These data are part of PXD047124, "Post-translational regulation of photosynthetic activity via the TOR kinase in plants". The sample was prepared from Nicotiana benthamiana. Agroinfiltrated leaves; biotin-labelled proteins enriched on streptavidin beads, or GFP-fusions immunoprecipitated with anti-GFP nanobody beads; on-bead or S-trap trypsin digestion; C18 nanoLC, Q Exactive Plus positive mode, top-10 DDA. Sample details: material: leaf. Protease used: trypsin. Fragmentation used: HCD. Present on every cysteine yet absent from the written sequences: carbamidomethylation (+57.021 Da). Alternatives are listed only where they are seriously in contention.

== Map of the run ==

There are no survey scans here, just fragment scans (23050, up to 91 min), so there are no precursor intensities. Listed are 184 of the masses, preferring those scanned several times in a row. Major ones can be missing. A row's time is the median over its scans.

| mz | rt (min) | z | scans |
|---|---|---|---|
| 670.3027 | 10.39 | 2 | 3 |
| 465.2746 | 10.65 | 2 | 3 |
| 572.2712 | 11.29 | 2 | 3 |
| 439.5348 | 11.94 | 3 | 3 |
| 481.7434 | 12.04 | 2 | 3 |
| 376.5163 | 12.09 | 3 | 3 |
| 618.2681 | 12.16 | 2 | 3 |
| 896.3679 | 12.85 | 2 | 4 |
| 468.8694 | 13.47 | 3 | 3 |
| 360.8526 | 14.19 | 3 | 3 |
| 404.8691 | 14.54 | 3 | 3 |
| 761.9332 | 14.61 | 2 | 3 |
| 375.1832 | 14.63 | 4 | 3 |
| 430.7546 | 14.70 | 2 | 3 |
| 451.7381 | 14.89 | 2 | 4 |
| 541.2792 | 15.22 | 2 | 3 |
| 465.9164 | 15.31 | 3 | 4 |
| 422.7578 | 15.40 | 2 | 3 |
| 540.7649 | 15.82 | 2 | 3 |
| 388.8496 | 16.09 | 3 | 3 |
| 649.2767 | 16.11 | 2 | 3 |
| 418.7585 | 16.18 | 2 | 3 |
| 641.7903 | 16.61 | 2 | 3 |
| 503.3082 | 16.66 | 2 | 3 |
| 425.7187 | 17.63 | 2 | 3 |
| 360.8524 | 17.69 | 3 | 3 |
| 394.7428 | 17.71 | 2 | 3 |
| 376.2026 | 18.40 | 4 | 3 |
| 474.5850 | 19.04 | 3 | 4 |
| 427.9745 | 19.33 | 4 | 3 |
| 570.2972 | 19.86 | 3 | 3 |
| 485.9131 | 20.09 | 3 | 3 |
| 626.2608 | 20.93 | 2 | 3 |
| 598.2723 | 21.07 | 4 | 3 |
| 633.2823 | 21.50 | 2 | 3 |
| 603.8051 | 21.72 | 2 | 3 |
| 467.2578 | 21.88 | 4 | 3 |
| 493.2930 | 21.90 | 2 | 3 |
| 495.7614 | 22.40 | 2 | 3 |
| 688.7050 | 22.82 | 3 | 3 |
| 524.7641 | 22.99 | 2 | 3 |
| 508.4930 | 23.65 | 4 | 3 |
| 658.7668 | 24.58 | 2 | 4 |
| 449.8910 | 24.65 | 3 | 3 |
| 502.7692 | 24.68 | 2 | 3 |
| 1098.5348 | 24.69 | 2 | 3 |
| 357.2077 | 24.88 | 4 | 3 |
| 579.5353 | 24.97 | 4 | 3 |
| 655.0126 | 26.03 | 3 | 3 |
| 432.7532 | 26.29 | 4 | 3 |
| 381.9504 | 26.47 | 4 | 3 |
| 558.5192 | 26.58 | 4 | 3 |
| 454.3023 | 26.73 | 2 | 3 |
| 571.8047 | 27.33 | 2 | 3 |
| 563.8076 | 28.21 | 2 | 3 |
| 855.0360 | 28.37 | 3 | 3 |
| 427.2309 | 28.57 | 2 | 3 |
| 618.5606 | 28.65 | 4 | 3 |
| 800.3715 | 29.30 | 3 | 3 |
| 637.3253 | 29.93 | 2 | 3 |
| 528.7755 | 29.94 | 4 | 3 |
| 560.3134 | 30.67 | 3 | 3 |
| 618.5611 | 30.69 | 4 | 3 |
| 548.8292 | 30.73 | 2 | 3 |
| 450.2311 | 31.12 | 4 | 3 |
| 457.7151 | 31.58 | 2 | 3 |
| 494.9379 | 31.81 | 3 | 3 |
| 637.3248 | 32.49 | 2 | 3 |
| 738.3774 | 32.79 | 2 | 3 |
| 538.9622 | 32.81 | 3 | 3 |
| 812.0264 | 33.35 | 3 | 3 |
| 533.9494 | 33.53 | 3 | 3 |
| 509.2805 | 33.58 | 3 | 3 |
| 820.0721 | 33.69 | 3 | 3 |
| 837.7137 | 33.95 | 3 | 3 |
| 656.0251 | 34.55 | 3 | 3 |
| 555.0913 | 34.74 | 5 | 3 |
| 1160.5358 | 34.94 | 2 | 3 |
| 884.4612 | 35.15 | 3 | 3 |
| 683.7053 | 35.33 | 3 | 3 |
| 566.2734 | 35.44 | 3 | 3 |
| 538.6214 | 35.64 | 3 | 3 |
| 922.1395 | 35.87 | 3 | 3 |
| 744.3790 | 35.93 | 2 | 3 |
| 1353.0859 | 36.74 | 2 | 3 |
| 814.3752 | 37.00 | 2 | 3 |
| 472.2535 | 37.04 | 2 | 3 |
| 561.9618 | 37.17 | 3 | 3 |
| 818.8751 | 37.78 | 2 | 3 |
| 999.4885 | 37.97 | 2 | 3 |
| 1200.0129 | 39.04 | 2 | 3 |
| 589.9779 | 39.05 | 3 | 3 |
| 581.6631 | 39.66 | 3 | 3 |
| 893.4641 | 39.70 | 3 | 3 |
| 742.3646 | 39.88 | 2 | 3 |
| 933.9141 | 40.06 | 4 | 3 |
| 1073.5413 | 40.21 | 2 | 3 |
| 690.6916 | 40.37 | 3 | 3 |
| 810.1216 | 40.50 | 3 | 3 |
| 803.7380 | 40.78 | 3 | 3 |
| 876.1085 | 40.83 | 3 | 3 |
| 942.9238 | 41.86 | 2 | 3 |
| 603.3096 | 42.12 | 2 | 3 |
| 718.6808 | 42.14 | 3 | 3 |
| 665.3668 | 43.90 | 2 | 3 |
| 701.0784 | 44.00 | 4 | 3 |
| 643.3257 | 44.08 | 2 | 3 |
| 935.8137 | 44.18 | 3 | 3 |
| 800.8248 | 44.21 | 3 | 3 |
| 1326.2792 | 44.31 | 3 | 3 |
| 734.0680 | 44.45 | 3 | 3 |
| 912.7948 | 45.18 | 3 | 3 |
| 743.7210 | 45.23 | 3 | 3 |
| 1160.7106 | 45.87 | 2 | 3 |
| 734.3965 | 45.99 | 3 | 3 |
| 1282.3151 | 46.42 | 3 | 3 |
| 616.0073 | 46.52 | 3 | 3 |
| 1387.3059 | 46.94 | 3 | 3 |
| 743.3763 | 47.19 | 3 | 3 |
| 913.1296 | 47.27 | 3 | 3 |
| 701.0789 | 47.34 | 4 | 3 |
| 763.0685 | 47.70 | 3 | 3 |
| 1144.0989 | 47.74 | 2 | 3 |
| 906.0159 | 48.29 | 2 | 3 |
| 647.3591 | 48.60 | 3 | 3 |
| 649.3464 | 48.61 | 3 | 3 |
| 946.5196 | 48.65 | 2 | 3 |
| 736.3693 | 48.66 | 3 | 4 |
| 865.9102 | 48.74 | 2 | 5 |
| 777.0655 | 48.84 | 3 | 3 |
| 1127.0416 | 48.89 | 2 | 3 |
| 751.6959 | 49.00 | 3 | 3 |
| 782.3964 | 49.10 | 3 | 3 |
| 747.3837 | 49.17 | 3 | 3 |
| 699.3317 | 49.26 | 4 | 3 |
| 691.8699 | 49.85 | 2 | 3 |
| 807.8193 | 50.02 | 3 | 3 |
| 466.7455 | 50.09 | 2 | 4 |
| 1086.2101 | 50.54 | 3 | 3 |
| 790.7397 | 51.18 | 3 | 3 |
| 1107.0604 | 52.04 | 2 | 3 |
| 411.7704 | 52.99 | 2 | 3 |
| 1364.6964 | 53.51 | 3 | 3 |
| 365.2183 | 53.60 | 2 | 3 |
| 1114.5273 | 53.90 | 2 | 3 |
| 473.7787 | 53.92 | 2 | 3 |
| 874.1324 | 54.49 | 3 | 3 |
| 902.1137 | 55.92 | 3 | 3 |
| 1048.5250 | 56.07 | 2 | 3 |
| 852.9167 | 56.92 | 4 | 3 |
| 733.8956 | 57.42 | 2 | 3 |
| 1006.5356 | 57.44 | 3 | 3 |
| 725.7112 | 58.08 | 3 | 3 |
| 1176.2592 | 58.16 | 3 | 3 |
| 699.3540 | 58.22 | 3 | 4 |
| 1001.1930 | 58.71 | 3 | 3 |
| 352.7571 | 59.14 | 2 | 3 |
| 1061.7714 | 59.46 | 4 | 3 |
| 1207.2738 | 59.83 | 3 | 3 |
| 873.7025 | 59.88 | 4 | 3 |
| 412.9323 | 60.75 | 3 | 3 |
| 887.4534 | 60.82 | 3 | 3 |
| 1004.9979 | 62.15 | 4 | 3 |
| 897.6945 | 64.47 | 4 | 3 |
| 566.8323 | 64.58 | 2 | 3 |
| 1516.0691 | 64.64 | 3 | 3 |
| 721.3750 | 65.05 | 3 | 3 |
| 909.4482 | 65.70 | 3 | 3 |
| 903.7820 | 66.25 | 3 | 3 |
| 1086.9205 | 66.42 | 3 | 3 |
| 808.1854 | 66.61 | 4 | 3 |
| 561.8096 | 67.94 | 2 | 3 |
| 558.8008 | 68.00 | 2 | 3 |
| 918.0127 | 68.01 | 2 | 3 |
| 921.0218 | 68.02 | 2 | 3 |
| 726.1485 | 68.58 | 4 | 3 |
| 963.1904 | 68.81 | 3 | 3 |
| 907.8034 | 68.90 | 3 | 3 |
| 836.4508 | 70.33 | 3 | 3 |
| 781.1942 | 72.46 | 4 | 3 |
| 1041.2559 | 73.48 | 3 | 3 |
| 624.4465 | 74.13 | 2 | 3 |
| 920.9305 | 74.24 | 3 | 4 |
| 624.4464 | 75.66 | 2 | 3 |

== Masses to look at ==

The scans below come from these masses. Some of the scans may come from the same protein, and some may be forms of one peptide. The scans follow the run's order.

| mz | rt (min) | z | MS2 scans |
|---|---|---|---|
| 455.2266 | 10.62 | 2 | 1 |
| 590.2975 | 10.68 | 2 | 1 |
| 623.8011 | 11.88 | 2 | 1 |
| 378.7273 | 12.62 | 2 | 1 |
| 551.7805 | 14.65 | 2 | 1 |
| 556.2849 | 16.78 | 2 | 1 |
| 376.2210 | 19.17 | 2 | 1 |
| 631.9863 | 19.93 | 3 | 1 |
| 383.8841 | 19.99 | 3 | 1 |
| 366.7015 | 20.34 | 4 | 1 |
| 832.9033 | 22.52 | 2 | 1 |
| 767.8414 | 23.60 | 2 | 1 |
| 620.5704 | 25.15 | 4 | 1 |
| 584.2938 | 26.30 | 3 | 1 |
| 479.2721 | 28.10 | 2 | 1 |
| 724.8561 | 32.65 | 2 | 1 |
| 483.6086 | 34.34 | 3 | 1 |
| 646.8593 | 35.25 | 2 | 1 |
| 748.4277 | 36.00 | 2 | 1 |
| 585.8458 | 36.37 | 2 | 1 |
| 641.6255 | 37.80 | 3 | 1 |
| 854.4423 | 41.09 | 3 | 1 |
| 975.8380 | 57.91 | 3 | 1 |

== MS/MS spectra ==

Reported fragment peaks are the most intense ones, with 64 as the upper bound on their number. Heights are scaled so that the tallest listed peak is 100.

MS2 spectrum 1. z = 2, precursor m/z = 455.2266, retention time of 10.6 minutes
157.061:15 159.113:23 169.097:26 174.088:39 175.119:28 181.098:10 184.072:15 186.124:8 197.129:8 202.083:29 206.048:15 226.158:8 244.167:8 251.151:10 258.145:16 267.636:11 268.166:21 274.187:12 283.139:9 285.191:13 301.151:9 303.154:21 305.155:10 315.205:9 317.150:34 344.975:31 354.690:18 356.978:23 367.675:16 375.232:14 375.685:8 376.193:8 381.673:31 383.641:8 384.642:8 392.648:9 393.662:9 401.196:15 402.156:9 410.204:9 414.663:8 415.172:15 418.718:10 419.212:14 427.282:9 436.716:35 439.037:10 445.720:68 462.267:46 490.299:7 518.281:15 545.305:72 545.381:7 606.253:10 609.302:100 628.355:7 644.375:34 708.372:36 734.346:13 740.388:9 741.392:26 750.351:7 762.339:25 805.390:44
Fragment annotation: [(175.12, "y1"), (274.19, "y2"), (375.23, "y3"), (462.27, "y4"), (609.30, "y5"), (305.16, "y5^2"), (708.37, "y6"), (354.69, "y6^2"), (202.08, "b2"), (301.15, "b3"), (545.31, "y5-CH4SO"), (644.38, "y6-CH4SO"), (184.07, "b2-H2O"), (283.14, "b3-H2O"), (174.09, "a2")]
Best hit: NSVM[+15.9949]STVR
P(correct): 99%
Close rivals: none
From: Dirigent protein (LOC104225629, A0A1U7W6X2, Nicotiana sylvestris)

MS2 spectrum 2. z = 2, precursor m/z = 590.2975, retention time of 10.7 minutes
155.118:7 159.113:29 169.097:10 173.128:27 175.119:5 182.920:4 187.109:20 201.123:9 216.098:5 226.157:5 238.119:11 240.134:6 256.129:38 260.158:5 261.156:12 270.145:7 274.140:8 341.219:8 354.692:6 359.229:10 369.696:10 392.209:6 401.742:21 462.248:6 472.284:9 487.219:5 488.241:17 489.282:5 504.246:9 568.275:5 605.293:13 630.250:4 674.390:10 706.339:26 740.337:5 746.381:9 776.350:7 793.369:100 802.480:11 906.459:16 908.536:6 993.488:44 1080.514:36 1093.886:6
Fragment annotation: [(261.16, "y2"), (504.25, "y4"), (605.29, "y5"), (706.34, "y6"), (793.37, "y7"), (906.46, "y8"), (993.49, "y9"), (1080.51, "y10"), (187.11, "b2"), (274.14, "b3"), (487.22, "y4-NH3"), (776.35, "y7-NH3"), (488.24, "y9-H2O^2"), (169.10, "b2-H2O"), (256.13, "b3-H2O"), (159.11, "a2"), (173.13, "SI-CO internal"), (201.12, "SI internal"), (216.10, "TN internal")]
Best hit: VSSISTTNENK
P(correct): 99%
Close rivals: none
From: U4/U6 small nuclear ribonucleoprotein Prp3 (LOC104246186, A0A1U7Y802, Nicotiana sylvestris)

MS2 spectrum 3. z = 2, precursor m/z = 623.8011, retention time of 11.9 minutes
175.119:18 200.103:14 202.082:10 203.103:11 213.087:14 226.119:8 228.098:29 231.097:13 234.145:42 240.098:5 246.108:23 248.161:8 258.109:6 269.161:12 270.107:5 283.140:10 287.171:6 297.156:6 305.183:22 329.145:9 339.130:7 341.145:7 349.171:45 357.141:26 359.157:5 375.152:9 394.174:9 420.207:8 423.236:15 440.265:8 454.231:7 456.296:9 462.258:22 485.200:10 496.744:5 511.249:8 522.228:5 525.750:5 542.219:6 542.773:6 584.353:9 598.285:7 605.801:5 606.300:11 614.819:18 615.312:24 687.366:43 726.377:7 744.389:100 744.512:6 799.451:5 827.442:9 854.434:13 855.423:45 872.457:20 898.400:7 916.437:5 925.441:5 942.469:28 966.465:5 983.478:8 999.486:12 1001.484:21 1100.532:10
Fragment annotation: [(234.15, "y2"), (349.17, "y3"), (462.26, "y4"), (687.37, "y6"), (744.39, "y7"), (1001.48, "y9"), (246.11, "b3"), (375.15, "b4"), (726.38, "y7-H2O"), (854.43, "y8-H2O"), (855.42, "y8-NH3"), (983.48, "y9-H2O"), (228.10, "b3-H2O"), (357.14, "b4-H2O"), (485.20, "b5-H2O"), (542.22, "b6-H2O"), (203.10, "TE-CO internal"), (213.09, "TE-H2O internal"), (226.12, "PQ internal"), (231.10, "TE internal"), (240.10, "EQ-H2O internal"), (258.11, "EQ internal"), (283.14, "QGP internal"), (341.15, "TEQ-H2O internal"), (359.16, "TEQ internal"), (454.23, "PQID internal")]
Best hit: SGTEQGPQIDSK
P(correct): 99%
Close rivals: none
From: a variant or close relative of Aldehyde dehydrogenase family 2 member B4, mitochondrial isoform X1 (LOC107797234, A0A1S4AFY8, Nicotiana tabacum)
Likely co-fragmented peptide: RISVQNEDGTK (2+), giving y2 248.16, y3 305.18, y4 420.21, b4 456.30, b5 584.35, b7 827.44, b8 942.47, b9 999.49, b10 1100.53

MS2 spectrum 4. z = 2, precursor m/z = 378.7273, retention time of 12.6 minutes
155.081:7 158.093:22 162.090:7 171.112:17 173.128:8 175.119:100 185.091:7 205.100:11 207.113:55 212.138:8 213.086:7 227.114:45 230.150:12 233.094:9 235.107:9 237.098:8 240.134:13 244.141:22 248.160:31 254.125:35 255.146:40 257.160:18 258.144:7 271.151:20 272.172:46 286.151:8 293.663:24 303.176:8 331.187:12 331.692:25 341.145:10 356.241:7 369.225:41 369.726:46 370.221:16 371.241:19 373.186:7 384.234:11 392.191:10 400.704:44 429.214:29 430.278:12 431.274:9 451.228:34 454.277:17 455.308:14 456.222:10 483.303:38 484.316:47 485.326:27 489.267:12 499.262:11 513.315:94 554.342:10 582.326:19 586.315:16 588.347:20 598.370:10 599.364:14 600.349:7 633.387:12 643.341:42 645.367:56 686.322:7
Fragment annotation: [(175.12, "y1"), (303.18, "y3"), (513.32, "y5"), (257.16, "y5^2"), (600.35, "y6"), (244.14, "b2"), (454.28, "b4"), (582.33, "b6"), (158.09, "y1-NH3"), (286.15, "y3-NH3"), (227.11, "b2-NH3"), (554.34, "a6"), (369.73, "precursor-H2O^2"), (370.22, "precursor-NH3^2")]
Best hit: RSLPAGR
P(correct): 65%
Close rivals: none
From: HSP18.9 (A0A068LR70, Nicotiana tabacum), if the peptide is right

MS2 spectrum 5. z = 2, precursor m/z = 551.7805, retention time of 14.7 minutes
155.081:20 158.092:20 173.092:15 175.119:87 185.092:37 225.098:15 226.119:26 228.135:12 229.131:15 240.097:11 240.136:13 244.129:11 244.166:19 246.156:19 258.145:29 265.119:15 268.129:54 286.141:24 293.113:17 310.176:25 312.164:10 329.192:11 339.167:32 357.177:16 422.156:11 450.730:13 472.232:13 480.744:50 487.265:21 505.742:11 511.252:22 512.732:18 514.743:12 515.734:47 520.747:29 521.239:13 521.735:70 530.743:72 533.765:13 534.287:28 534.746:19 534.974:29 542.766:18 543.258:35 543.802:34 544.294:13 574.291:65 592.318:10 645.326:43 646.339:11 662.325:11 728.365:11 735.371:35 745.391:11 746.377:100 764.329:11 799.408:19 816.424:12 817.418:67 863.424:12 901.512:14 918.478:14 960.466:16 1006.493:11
Fragment annotation: [(175.12, "y1"), (329.19, "y3"), (487.27, "y5"), (574.29, "y6"), (645.33, "y7"), (746.38, "y8"), (817.42, "y9"), (918.48, "y10"), (185.09, "b2"), (286.14, "b3"), (357.18, "b4"), (158.09, "y1-NH3"), (312.16, "y3-NH3"), (728.37, "y8-H2O"), (799.41, "y9-H2O"), (450.73, "y10-H2O^2"), (268.13, "b3-H2O"), (339.17, "b4-H2O"), (511.25, "b6-H2O"), (258.15, "a3"), (542.77, "precursor-H2O^2"), (543.26, "precursor-NH3^2"), (155.08, "GP internal"), (173.09, "AT internal"), (226.12, "AGP internal"), (244.13, "ATA internal")]
Best hit: [+42.0106]-AATATASSAGPR
P(correct): 99%
Close rivals: none
From: RNA helicase (LOC104245772, A0A1U7Y6I0, Nicotiana sylvestris)

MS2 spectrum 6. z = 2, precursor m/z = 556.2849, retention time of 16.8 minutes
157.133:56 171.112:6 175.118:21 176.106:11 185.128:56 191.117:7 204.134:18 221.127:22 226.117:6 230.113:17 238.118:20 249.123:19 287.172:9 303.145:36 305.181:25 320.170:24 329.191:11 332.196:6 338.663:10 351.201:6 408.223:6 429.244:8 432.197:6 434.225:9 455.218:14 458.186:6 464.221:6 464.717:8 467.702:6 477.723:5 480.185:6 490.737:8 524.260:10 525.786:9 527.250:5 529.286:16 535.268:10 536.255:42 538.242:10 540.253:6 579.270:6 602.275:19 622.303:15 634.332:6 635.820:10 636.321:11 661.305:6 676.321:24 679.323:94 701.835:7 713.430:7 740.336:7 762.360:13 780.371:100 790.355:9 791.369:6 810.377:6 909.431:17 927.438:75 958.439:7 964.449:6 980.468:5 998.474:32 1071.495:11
Fragment annotation: [(204.13, "y2"), (305.18, "y3"), (434.23, "y4"), (535.27, "y5"), (622.30, "y6"), (679.32, "y7"), (780.37, "y8"), (927.44, "y9"), (464.22, "y9^2"), (998.47, "y10"), (185.13, "b2"), (332.20, "b3"), (287.17, "y3-H2O"), (303.15, "y6-NH3^2"), (762.36, "y8-H2O"), (909.43, "y9-H2O"), (455.22, "y9-H2O^2"), (980.47, "y10-H2O"), (490.74, "y10-H2O^2"), (157.13, "a2"), (221.13, "FT-CO internal"), (249.12, "FT internal")]
Best hit: LAFTGSTETGK
P(correct): 99%
Close rivals: none
From: Aldehyde dehydrogenase family 2 member B4, mitochondrial isoform X1 (LOC107797234, A0A1S4AFY8, Nicotiana tabacum)

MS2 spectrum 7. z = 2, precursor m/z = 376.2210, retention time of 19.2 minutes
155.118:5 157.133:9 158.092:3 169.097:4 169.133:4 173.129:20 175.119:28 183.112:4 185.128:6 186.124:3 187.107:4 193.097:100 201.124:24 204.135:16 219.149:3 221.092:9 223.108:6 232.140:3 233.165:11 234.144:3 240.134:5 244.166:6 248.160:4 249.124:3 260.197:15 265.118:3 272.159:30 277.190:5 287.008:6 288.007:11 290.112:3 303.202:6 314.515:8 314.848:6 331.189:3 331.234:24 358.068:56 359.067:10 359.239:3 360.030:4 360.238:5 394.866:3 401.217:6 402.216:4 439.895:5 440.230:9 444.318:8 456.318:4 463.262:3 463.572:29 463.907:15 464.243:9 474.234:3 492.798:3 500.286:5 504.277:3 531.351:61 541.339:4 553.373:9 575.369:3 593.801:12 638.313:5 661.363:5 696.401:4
Fragment annotation: [(260.20, "y2"), (331.23, "y3"), (444.32, "y4"), (531.35, "y5"), (221.09, "b2"), (290.11, "b3-H2O"), (474.23, "b5-H2O"), (193.10, "a2"), (272.16, "SIA internal")]
Best hit: GYSIALK
P(correct): 90%
Close rivals: none
From: Large ribosomal subunit protein bL32c (rpl32, Q3C1N8, Nicotiana sylvestris)

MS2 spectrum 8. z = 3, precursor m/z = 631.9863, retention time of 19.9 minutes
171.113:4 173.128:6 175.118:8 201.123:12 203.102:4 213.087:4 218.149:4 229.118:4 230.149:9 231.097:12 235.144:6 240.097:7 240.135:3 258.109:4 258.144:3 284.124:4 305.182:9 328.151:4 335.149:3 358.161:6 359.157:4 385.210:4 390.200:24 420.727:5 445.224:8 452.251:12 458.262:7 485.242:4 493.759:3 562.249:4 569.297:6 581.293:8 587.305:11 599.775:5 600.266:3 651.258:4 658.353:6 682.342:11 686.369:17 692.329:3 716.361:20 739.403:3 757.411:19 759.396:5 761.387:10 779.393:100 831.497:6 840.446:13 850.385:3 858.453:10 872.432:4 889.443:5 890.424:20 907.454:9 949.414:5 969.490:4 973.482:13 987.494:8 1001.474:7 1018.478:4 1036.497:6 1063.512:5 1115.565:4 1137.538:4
Fragment annotation: [(218.15, "y2"), (305.18, "y3"), (452.25, "y4"), (581.29, "y5"), (682.34, "y6"), (779.39, "y7"), (390.20, "y7^2"), (907.45, "y8"), (1036.50, "y9"), (1137.54, "y10"), (230.15, "b2"), (458.26, "b4"), (587.31, "b5"), (686.37, "b6"), (757.41, "b7"), (858.45, "b8"), (987.49, "b9"), (1115.57, "b10"), (201.12, "y2-NH3"), (761.39, "y7-H2O"), (889.44, "y8-H2O"), (890.42, "y8-NH3"), (445.22, "y8-H2O^2"), (1018.48, "y9-H2O"), (569.30, "b5-H2O"), (739.40, "b7-H2O"), (840.45, "b8-H2O"), (420.73, "b8-H2O^2"), (969.49, "b9-H2O"), (485.24, "b9-H2O^2"), (171.11, "VA internal"), (203.10, "TE-CO internal"), (213.09, "TE-H2O internal"), (229.12, "EV internal"), (231.10, "TE internal"), (240.10, "EQ-H2O internal"), (240.14, "KE-H2O internal"), (258.11, "EQ internal"), (258.14, "KE internal"), (328.15, "PTE internal"), (358.16, "EVE internal"), (359.16, "TEQ internal"), (562.25, "PTEFS internal")]
Best hit: TKEVEVATEQPTEFSAK
P(correct): 99%
Close rivals: none
From: Aquaporin PIP2-4 (LOC104229290, A0A1U7WNQ1, Nicotiana sylvestris)

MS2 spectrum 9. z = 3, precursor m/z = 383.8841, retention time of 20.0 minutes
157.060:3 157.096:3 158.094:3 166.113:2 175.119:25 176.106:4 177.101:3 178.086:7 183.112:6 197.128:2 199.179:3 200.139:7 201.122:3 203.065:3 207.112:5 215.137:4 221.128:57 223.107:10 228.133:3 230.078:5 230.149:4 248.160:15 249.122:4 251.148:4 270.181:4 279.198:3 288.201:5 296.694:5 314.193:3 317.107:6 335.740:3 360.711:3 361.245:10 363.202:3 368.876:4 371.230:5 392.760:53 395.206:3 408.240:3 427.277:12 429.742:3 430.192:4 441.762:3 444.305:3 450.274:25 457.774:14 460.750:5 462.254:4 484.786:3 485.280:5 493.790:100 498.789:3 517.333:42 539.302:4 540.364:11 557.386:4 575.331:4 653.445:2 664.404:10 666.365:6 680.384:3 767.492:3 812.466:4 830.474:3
Fragment annotation: [(175.12, "y1"), (166.11, "y2^2"), (444.31, "y3"), (557.39, "y4"), (279.20, "y4^2"), (335.74, "y5^2"), (392.76, "y6^2"), (450.27, "y7^2"), (493.79, "y8^2"), (158.09, "y1-NH3"), (314.19, "y2-NH3"), (427.28, "y3-NH3"), (540.36, "y4-NH3"), (653.45, "y5-NH3"), (767.49, "y6-NH3"), (441.76, "y7-NH3^2"), (484.79, "y8-H2O^2"), (485.28, "y8-NH3^2"), (223.11, "a2"), (200.14, "NL-CO internal"), (203.07, "SD internal"), (228.13, "NL internal"), (230.08, "DN internal"), (317.11, "SDN internal"), (430.19, "SDNL internal")]
Best hit: YSDNLILRR
P(correct): 99%
Close rivals: none
From: Large ribosomal subunit protein uL2cz/uL2cy (rpl2-A, Q3C1N6, Nicotiana sylvestris)

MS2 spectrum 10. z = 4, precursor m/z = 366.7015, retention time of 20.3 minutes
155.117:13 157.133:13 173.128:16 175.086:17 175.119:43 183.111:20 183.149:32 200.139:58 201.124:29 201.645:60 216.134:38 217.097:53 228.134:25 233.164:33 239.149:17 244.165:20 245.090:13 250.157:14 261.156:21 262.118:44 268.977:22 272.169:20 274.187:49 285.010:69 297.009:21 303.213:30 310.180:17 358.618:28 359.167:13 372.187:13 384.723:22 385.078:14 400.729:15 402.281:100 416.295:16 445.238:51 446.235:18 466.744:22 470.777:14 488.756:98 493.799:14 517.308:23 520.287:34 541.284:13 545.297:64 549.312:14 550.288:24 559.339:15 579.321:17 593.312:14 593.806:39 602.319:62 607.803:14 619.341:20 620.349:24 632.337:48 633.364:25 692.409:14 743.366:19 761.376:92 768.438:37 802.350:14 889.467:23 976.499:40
Fragment annotation: [(303.21, "y2"), (402.28, "y3"), (201.65, "y3^2"), (517.31, "y4"), (632.34, "y5"), (761.38, "y6"), (889.47, "y7"), (445.24, "y7^2"), (976.50, "y8"), (488.76, "y8^2"), (545.30, "y9^2"), (602.32, "y10^2"), (261.16, "b2"), (743.37, "y6-H2O"), (372.19, "y6-H2O^2"), (593.31, "y10-H2O^2"), (593.81, "y10-NH3^2"), (233.16, "a2"), (173.13, "LS-CO internal"), (183.11, "LS-H2O internal"), (200.14, "NL-CO internal"), (201.12, "LS internal"), (216.13, "SK internal"), (228.13, "NL internal"), (262.12, "FN internal")]
Best hit: LFNLSKEDDVRK
P(correct): 99%
Close rivals: none
From: 40S ribosomal protein S6 (LOC104229156, A0A1U7WRW2, Nicotiana sylvestris)

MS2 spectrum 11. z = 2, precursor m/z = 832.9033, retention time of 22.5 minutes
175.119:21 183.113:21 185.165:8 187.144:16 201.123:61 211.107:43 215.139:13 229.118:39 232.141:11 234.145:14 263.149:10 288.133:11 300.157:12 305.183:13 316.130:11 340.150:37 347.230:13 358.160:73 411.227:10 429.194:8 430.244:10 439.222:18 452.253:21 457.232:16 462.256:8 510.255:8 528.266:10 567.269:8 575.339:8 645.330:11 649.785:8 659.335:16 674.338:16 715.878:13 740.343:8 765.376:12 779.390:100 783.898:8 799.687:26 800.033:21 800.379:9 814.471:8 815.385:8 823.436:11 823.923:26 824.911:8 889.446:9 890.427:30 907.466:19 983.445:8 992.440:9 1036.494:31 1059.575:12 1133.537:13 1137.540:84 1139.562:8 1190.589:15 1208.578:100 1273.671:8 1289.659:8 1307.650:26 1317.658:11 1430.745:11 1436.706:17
Relative to scan 8, this peptide measures about 229.15 Da lighter. Shared peaks include scan 8's y3, y4, y7, y8, y9 and y10. Moved by the same mass: that scan's b4 to 229.12 (b2 here), b5 to 358.16 (b3 here), b6 to 457.23 (b4 here), b7 to 528.27 (b5 here).
Fragment annotation: [(305.18, "y3"), (452.25, "y4"), (779.39, "y7"), (907.47, "y8"), (1036.49, "y9"), (1137.54, "y10"), (1208.58, "y11"), (1307.65, "y12"), (1436.71, "y13"), (229.12, "b2"), (358.16, "b3"), (457.23, "b4"), (528.27, "b5"), (889.45, "y8-H2O"), (890.43, "y8-NH3"), (645.33, "y12-H2O^2"), (211.11, "b2-H2O"), (340.15, "b3-H2O"), (439.22, "b4-H2O"), (510.26, "b5-H2O"), (740.34, "b7-H2O"), (201.12, "a2"), (300.16, "EVA internal")]
Best hit: EVEVATEQPTEFSAK
P(correct): 99%
Close rivals: none
From: Aquaporin PIP2-4 (LOC104229290, A0A1U7WNQ1, Nicotiana sylvestris)

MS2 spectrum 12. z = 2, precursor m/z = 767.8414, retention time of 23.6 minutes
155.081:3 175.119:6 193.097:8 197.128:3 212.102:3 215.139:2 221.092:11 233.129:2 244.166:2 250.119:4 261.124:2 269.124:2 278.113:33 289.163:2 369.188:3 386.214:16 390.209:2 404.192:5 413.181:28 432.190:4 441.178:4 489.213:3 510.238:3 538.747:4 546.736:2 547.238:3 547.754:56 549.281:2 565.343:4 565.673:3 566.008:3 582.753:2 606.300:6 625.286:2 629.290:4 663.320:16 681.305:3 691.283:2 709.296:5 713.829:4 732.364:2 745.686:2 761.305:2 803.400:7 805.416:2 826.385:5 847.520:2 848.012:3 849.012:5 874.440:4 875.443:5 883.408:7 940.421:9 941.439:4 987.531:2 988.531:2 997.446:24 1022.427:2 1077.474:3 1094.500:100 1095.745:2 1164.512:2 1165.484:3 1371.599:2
Fragment annotation: [(175.12, "y1"), (289.16, "y3"), (386.21, "y4"), (549.28, "y5"), (606.30, "y6"), (663.32, "y7"), (826.39, "y8"), (883.41, "y9"), (940.42, "y10"), (997.45, "y11"), (1094.50, "y12"), (547.75, "y12^2"), (629.29, "y13^2"), (1371.60, "y15"), (221.09, "b2"), (278.11, "b3"), (441.18, "b4"), (709.30, "b8"), (369.19, "y4-NH3"), (1077.47, "y12-NH3"), (691.28, "b8-H2O"), (193.10, "a2"), (250.12, "a3"), (413.18, "a4"), (155.08, "PG internal"), (212.10, "PGG internal"), (233.13, "YP-CO internal"), (261.12, "YP internal"), (269.12, "PGGG internal"), (432.19, "PGGGY internal")]
Best hit: YGGYPGGGYGGYPGGR
P(correct): 99%
Close rivals: none
From: Glycine-rich cell wall structural protein-like isoform X1 (LOC104216735, A0A1U7VFM0, Nicotiana sylvestris)

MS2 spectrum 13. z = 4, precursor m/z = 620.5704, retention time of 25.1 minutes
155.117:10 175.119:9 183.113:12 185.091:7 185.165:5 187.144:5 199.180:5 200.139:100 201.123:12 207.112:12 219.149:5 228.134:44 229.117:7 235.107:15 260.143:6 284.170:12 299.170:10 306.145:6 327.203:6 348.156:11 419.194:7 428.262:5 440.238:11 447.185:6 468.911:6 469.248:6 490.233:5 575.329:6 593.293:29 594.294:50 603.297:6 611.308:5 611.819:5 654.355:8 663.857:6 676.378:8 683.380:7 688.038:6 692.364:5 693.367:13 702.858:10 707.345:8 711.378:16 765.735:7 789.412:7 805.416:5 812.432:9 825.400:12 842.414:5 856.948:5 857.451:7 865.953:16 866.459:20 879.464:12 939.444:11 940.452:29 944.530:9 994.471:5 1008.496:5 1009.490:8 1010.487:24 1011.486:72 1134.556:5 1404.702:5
Fragment annotation: [(284.17, "y2"), (654.36, "y5"), (879.46, "y7"), (440.24, "y7^2"), (1008.50, "y8"), (1404.70, "y12"), (702.86, "y12^2"), (468.91, "y12^3"), (865.95, "y15^2"), (711.38, "y19^3"), (765.74, "y20^3"), (789.41, "y21^3"), (185.09, "b2"), (348.16, "b3"), (419.19, "b4"), (490.23, "b5"), (856.95, "y15-H2O^2"), (857.45, "y15-NH3^2"), (469.25, "y12^3 isotope"), (866.46, "y15^2 isotope")]
Best hit: [+42.0106]-AAYAAMKPTKPGLEEPQEQIHK
P(correct): 99%
Close rivals: none
From: 40S ribosomal protein S20-2-like (LOC104222031, A0A1U7WA25, Nicotiana sylvestris)

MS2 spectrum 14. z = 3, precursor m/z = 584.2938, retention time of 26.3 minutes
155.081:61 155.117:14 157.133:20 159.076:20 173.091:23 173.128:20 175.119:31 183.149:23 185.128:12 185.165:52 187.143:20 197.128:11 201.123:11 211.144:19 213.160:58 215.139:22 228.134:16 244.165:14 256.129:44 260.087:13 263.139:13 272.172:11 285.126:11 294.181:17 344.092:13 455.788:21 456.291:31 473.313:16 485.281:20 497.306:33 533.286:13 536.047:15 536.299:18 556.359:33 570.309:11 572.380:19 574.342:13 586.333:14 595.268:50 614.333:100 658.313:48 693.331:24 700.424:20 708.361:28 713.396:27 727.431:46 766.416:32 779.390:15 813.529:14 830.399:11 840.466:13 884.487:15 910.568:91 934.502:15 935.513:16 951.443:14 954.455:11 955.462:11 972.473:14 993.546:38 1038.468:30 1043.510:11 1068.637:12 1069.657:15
Fragment annotation: [(294.18, "y2"), (595.27, "y5"), (708.36, "y6"), (779.39, "y7"), (951.44, "y9"), (1038.47, "y10"), (485.28, "b4"), (614.33, "b5"), (713.40, "b6"), (972.47, "b9"), (1043.51, "b10"), (954.46, "b9-H2O"), (955.46, "b9-NH3"), (586.33, "a5"), (260.09, "SGD internal")]
Best hit: RISQEVSGDALGDEFK
P(correct): 99%
Close rivals: none
From: 40S ribosomal protein S6 (LOC104229156, A0A1U7WRW2, Nicotiana sylvestris)

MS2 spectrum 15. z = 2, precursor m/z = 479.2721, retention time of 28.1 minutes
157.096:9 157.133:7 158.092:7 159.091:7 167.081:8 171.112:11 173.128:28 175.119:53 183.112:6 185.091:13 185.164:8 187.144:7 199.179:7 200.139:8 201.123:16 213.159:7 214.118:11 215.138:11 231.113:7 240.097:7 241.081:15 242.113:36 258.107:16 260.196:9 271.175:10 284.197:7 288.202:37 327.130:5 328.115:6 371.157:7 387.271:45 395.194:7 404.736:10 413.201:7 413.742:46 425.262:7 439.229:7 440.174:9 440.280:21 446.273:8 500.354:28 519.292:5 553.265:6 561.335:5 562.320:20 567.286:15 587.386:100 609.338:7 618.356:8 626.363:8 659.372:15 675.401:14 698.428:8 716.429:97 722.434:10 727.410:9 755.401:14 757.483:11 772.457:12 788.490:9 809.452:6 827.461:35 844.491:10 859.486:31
Fragment annotation: [(175.12, "y1"), (288.20, "y2"), (387.27, "y3"), (500.35, "y4"), (587.39, "y5"), (716.43, "y6"), (844.49, "y7"), (242.11, "b2"), (371.16, "b3"), (158.09, "y1-NH3"), (271.18, "y2-NH3"), (827.46, "y7-NH3"), (413.74, "y7-H2O^2"), (440.17, "b4-H2O"), (553.27, "b5-H2O"), (214.12, "a2"), (173.13, "SL-CO internal"), (183.11, "SL-H2O internal"), (185.16, "LV-CO internal"), (201.12, "SL internal"), (213.16, "LV internal"), (240.10, "QE-H2O internal"), (258.11, "QE internal")]
Best hit: [+42.0106]-AQESLVLR
P(correct): 99%
Close rivals: none
From: Guanine nucleotide-binding protein subunit beta-like protein (LOC104225937, A0A1U7WN71, Nicotiana sylvestris)

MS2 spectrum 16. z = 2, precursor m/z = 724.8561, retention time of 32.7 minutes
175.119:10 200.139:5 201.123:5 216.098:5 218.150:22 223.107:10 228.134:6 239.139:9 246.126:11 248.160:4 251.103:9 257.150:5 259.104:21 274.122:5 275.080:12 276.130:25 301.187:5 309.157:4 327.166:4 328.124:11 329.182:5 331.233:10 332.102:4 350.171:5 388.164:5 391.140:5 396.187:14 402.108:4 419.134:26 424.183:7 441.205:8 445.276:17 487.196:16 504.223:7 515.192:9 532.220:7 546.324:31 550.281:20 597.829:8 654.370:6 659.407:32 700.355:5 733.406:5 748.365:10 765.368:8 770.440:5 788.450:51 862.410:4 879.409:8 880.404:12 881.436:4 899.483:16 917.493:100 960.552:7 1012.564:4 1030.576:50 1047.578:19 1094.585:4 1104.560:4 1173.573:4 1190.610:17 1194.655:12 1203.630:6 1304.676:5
Fragment annotation: [(218.15, "y2"), (331.23, "y3"), (445.28, "y4"), (546.32, "y5"), (659.41, "y6"), (788.45, "y7"), (917.49, "y8"), (1030.58, "y9"), (1190.61, "y10"), (259.10, "b3"), (419.13, "b4"), (532.22, "b5"), (200.14, "y2-H2O"), (201.12, "y2-NH3"), (770.44, "y7-H2O"), (899.48, "y8-H2O"), (1012.56, "y9-H2O"), (1173.57, "y10-NH3"), (402.11, "b4-NH3"), (515.19, "b5-NH3"), (391.14, "a4"), (504.22, "a5"), (216.10, "TN internal"), (228.13, "NL internal"), (246.13, "CL-CO internal"), (274.12, "CL internal"), (275.08, "NC internal"), (329.18, "LTN internal"), (332.10, "GNC internal"), (388.16, "NCL internal")]
Best hit: SGNCLEELTNLAK
P(correct): 99%
Close rivals: none
From: GDSL esterase/lipase 2 (LOC107770381, A0A1S3XYZ9, Nicotiana tabacum)

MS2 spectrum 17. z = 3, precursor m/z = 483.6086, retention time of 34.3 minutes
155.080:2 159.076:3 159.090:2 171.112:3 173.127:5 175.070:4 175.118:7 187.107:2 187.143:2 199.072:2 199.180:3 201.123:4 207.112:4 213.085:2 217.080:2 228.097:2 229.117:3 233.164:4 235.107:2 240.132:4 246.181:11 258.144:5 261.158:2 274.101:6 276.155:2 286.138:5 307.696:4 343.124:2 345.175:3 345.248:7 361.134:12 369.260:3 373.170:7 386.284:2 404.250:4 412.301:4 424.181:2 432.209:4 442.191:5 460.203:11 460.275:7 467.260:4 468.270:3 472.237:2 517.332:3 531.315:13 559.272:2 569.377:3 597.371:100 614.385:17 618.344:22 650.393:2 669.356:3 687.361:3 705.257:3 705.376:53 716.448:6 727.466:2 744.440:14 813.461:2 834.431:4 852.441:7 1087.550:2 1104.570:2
Fragment annotation: [(246.18, "y2"), (345.25, "y3"), (173.13, "y3^2"), (460.28, "y4"), (531.32, "y5"), (618.34, "y6"), (705.38, "y7"), (852.44, "y8"), (369.26, "b3"), (597.37, "b5"), (744.44, "b6"), (1104.57, "b10"), (687.36, "y7-H2O"), (834.43, "y8-H2O"), (467.26, "b4-NH3"), (813.46, "b7-H2O"), (1087.55, "b10-NH3"), (569.38, "a5"), (716.45, "a6"), (159.08, "SA internal"), (175.07, "SS internal"), (201.12, "ID-CO internal"), (207.11, "FS-CO internal"), (229.12, "ID internal"), (233.16, "LF-CO internal"), (235.11, "FS internal"), (261.16, "LF internal"), (274.10, "SAD internal"), (286.14, "ADV internal"), (361.13, "SSAD internal"), (373.17, "SADV internal")]
Best hit: RVIDLFSSADVVK
P(correct): 99%
Close rivals: none
From: 40S ribosomal protein S20-2-like (LOC104222031, A0A1U7WA25, Nicotiana sylvestris)

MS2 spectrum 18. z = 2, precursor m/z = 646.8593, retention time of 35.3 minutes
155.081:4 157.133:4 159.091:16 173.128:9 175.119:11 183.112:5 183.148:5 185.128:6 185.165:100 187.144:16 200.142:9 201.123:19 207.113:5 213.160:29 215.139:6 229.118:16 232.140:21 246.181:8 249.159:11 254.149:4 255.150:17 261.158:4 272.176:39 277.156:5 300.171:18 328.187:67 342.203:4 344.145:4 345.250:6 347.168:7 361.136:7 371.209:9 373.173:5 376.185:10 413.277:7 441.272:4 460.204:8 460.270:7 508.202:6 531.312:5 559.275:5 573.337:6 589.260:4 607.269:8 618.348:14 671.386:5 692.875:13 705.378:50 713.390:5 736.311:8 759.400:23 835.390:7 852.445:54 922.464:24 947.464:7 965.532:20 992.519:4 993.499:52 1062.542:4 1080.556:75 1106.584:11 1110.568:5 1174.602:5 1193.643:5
Compared with scan 17, this peptide measures about 156.10 Da lighter. Shared peaks include scan 17's y2, y3, y5, y6, y7 and y8. Shifted by that mass: scan 17's b3 to 213.16 (b2 here), b5 to 441.27 (b4 here).
Fragment annotation: [(246.18, "y2"), (345.25, "y3"), (531.31, "y5"), (618.35, "y6"), (705.38, "y7"), (852.45, "y8"), (965.53, "y9"), (1080.56, "y10"), (1193.64, "y11"), (213.16, "b2"), (328.19, "b3"), (441.27, "b4"), (1062.54, "y10-H2O"), (185.17, "a2"), (413.28, "a4"), (201.12, "ID-CO internal"), (229.12, "ID internal"), (261.16, "LF internal"), (342.20, "IDL internal"), (361.14, "SSAD internal"), (373.17, "SADV internal"), (376.19, "DLF internal")]
Best hit: VIDLFSSADVVK
P(correct): 99%
Close rivals: none
From: 40S ribosomal protein S20-2-like (LOC104222031, A0A1U7WA25, Nicotiana sylvestris)

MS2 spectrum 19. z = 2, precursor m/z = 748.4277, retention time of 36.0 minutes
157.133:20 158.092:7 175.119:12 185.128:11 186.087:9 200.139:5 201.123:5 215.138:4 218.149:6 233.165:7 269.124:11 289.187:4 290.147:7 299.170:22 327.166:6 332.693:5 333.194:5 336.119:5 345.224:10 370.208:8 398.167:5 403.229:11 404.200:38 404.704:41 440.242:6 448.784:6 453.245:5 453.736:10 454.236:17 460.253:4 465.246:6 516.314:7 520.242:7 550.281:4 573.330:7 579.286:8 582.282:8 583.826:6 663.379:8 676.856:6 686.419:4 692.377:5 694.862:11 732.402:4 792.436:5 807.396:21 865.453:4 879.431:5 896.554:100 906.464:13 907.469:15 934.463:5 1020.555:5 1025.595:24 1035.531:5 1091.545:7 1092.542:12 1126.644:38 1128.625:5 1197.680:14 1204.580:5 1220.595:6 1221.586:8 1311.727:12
Fragment annotation: [(175.12, "y1"), (345.22, "y3"), (460.25, "y4"), (573.33, "y5"), (686.42, "y6"), (896.55, "y8"), (448.78, "y8^2"), (1025.60, "y9"), (1126.64, "y10"), (1197.68, "y11"), (1311.73, "y12"), (185.13, "b2"), (299.17, "b3"), (370.21, "b4"), (158.09, "y1-NH3"), (453.25, "b5-H2O"), (582.28, "b6-H2O"), (157.13, "a2"), (186.09, "NA internal")]
Best hit: AINATEPLLLDAVR
P(correct): 99%
Close rivals: none
From: Uroporphyrinogen decarboxylase (LOC104225045, A0A1U7WKB1, Nicotiana sylvestris)

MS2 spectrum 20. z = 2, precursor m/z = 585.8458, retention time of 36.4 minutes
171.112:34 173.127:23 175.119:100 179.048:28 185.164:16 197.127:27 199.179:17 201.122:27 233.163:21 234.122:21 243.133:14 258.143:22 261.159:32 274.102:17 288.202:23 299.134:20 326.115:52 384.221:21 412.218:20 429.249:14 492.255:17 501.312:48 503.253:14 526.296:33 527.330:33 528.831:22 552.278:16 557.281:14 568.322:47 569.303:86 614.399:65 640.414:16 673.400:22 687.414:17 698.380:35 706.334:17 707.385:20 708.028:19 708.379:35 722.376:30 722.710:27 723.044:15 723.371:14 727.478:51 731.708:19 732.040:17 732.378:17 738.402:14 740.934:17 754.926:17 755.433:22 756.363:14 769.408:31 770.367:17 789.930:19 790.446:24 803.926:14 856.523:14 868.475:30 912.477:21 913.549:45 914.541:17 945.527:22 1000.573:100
Fragment annotation: [(175.12, "y1"), (288.20, "y2"), (501.31, "y4"), (614.40, "y5"), (727.48, "y6"), (856.52, "y7"), (913.55, "y8"), (1000.57, "y9"), (171.11, "b2"), (258.14, "b3"), (274.10, "SGE internal")]
Best hit: GLSGELINVLR
P(correct): 99%
Close rivals: none
From: RNA helicase (LOC104216693, A0A1U7VT55, Nicotiana sylvestris)

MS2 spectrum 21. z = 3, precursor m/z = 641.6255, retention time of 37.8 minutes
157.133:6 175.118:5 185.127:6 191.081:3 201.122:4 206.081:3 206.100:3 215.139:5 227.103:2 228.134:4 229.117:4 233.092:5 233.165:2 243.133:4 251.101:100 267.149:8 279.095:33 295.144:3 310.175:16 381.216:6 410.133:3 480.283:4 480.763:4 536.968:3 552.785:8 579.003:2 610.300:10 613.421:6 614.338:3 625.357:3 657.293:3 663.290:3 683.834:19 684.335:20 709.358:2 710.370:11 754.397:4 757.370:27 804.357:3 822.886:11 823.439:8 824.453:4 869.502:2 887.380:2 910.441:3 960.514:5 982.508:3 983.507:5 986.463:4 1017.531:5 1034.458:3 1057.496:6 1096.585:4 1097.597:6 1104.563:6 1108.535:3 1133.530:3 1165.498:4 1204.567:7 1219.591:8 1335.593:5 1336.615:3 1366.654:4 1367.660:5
Fragment annotation: [(310.18, "y2"), (381.22, "y3"), (480.28, "y4"), (710.37, "y6"), (960.51, "y8"), (480.76, "y8^2"), (1017.53, "y9"), (1104.56, "y10"), (552.79, "y10^2"), (1219.59, "y11"), (610.30, "y11^2"), (1366.65, "y12"), (683.83, "y12^2"), (757.37, "y13^2"), (822.89, "y14^2"), (279.10, "b2"), (410.13, "b3"), (251.10, "a2"), (201.12, "EV-CO internal"), (215.14, "LT internal"), (229.12, "EV internal"), (267.15, "FF-CO internal"), (295.14, "FF internal"), (684.34, "y12^2 isotope"), (1367.66, "y12 isotope")]
Best hit: DYMFFDSGHLTEVAYK
P(correct): 99%
Close rivals: none
From: GDSL esterase/lipase 2 (LOC107770381, A0A1S3XYZ9, Nicotiana tabacum)

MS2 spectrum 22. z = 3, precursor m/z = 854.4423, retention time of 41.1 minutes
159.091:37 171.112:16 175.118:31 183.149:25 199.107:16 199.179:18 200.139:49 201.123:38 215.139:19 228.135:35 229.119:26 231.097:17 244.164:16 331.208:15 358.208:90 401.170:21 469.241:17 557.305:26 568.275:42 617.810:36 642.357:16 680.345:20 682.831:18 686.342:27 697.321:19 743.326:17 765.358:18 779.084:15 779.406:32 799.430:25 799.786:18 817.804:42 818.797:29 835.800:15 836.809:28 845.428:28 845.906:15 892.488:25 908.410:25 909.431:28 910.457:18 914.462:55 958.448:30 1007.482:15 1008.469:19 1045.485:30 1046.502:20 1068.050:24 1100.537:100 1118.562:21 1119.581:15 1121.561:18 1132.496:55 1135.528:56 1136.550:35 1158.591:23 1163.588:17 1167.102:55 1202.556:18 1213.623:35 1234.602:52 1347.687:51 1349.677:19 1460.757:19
Fragment annotation: [(175.12, "y1"), (331.21, "y3"), (680.35, "y6"), (779.41, "y7"), (892.49, "y8"), (1163.59, "y11"), (1068.05, "y20^2"), (1118.56, "y21^2"), (1167.10, "y22^2"), (229.12, "b2"), (1158.59, "y22-NH3^2"), (201.12, "a2")]
Best hit: VEPTSDVSNVLKEGDVIVSFDGVR
P(correct): 90%
Close rivals: none
From: Protease Do-like 2, chloroplastic (LOC104223534, A0A1U7W3W5, Nicotiana sylvestris)
Likely co-fragmented peptide: NIVATHTDGPEVLIWDIEAQPNK (3+), giving b2 228.14, y3 358.21, y5 557.31, y6 686.34, y7 799.43, y8 914.46, y9 1100.54, y10 1213.62, b12 1234.60, b13 1347.69

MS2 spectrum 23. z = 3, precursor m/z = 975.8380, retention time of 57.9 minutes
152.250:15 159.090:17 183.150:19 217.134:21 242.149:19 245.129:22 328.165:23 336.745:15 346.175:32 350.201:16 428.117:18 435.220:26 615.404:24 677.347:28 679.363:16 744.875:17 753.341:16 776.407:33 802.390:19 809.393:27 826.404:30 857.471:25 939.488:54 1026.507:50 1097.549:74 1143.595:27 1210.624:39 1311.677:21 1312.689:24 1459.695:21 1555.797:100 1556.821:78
Fragment annotation: [(435.22, "y5"), (677.35, "y7"), (776.41, "y8"), (1026.51, "y10"), (1097.55, "y11"), (1210.62, "y12"), (1311.68, "y13"), (1555.80, "y15"), (826.40, "b8"), (939.49, "b9"), (217.13, "PF-CO internal"), (242.15, "AAV internal"), (245.13, "PF internal"), (328.17, "PFT-H2O internal"), (346.18, "PFT internal"), (1312.69, "y13 isotope")]
Best hit: EVNNQAAVLGFVGAPFTLASYVIEGGSSK
P(correct): 90%
Close rivals: none
From: Uroporphyrinogen decarboxylase (LOC104225045, A0A1U7WKB1, Nicotiana sylvestris)

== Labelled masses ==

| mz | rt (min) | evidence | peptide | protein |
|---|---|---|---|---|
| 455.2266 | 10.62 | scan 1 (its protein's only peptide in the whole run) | NSVM[+15.9949]STVR | Dirigent protein (A0A1U7W6X2) (rests on one peptide) |
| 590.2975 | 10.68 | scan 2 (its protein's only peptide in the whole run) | VSSISTTNENK | U4/U6 small nuclear ribonucleoprotein Prp3 (A0A1U7Y802) (rests on one peptide) |
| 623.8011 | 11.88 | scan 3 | SGTEQGPQIDSK | a variant or close relative of Aldehyde dehydrogenase family 2 member B4, mitochondrial isoform X1 (A0A1S4AFY8) |
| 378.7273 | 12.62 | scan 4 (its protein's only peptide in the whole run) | RSLPAGR (uncertain) | HSP18.9 (A0A068LR70), if the peptide is right (rests on one peptide) |
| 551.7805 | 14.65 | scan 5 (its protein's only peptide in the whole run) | [+42.0106]-AATATASSAGPR | RNA helicase (A0A1U7Y6I0) (rests on one peptide) |
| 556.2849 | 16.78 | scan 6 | LAFTGSTETGK | Aldehyde dehydrogenase family 2 member B4, mitochondrial isoform X1 (A0A1S4AFY8) |
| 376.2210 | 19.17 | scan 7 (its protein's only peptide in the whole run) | GYSIALK | rpl32 (rests on one peptide) |
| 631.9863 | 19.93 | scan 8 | TKEVEVATEQPTEFSAK | Aquaporin PIP2-4 (A0A1U7WNQ1) |
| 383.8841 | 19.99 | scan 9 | YSDNLILRR | rpl2-A |
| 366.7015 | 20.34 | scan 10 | LFNLSKEDDVRK | 40S ribosomal protein S6 (A0A1U7WRW2) |
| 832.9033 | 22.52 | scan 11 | EVEVATEQPTEFSAK | Aquaporin PIP2-4 (A0A1U7WNQ1) |
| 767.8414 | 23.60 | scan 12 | YGGYPGGGYGGYPGGR | Glycine-rich cell wall structural protein-like isoform X1 (A0A1U7VFM0) |
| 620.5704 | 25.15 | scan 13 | [+42.0106]-AAYAAMKPTKPGLEEPQEQIHK | 40S ribosomal protein S20-2-like (A0A1U7WA25) |
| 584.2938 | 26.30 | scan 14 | RISQEVSGDALGDEFK | 40S ribosomal protein S6 (A0A1U7WRW2) |
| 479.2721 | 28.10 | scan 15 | [+42.0106]-AQESLVLR | Guanine nucleotide-binding protein subunit beta-like protein (A0A1U7WN71) |
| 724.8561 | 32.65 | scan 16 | SGNCLEELTNLAK | GDSL esterase/lipase 2 (A0A1S3XYZ9) |
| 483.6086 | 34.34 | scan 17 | RVIDLFSSADVVK | 40S ribosomal protein S20-2-like (A0A1U7WA25) |
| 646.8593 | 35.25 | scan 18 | VIDLFSSADVVK | 40S ribosomal protein S20-2-like (A0A1U7WA25) |
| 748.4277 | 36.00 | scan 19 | AINATEPLLLDAVR | Uroporphyrinogen decarboxylase (A0A1U7WKB1) |
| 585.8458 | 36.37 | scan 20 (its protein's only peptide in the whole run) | GLSGELINVLR | RNA helicase (A0A1U7VT55) (rests on one peptide) |
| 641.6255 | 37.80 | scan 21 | DYMFFDSGHLTEVAYK | GDSL esterase/lipase 2 (A0A1S3XYZ9) |
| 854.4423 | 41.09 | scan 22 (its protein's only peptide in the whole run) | VEPTSDVSNVLKEGDVIVSFDGVR | Protease Do-like 2, chloroplastic (A0A1U7W3W5) (rests on one peptide) |
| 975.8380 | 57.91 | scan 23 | EVNNQAAVLGFVGAPFTLASYVIEGGSSK | Uroporphyrinogen decarboxylase (A0A1U7WKB1) |

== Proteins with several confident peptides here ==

- Scans 3 and 6: 2 peptides of Aldehyde dehydrogenase family 2 member B4, mitochondrial isoform X1 (LOC107797234, A0A1S4AFY8, Nicotiana tabacum) or of its close relatives.
- Scans 8 and 11: 2 peptides of Aquaporin PIP2-4 (LOC104229290, A0A1U7WNQ1, Nicotiana sylvestris). These scans cover residues 2-18 of its 287 residues.
- Scans 10 and 14: 2 peptides of 40S ribosomal protein S6 (LOC104229156, A0A1U7WRW2, Nicotiana sylvestris). These scans cover residues 31-46 and 146-157 of its 249 residues.
- Scans 13, 17 and 18: 3 peptides of 40S ribosomal protein S20-2-like (LOC104222031, A0A1U7WA25, Nicotiana sylvestris). These scans cover residues 2-23 and 91-103 of its 123 residues.
- Scans 16 and 21: 2 peptides of GDSL esterase/lipase 2 (LOC107770381, A0A1S3XYZ9, Nicotiana tabacum). These scans cover residues 366-378 and 457-472 of its 499 residues.
- Scans 19 and 23: 2 peptides of Uroporphyrinogen decarboxylase (LOC104225045, A0A1U7WKB1, Nicotiana sylvestris). These scans cover residues 47-60 and 180-208 of its 393 residues.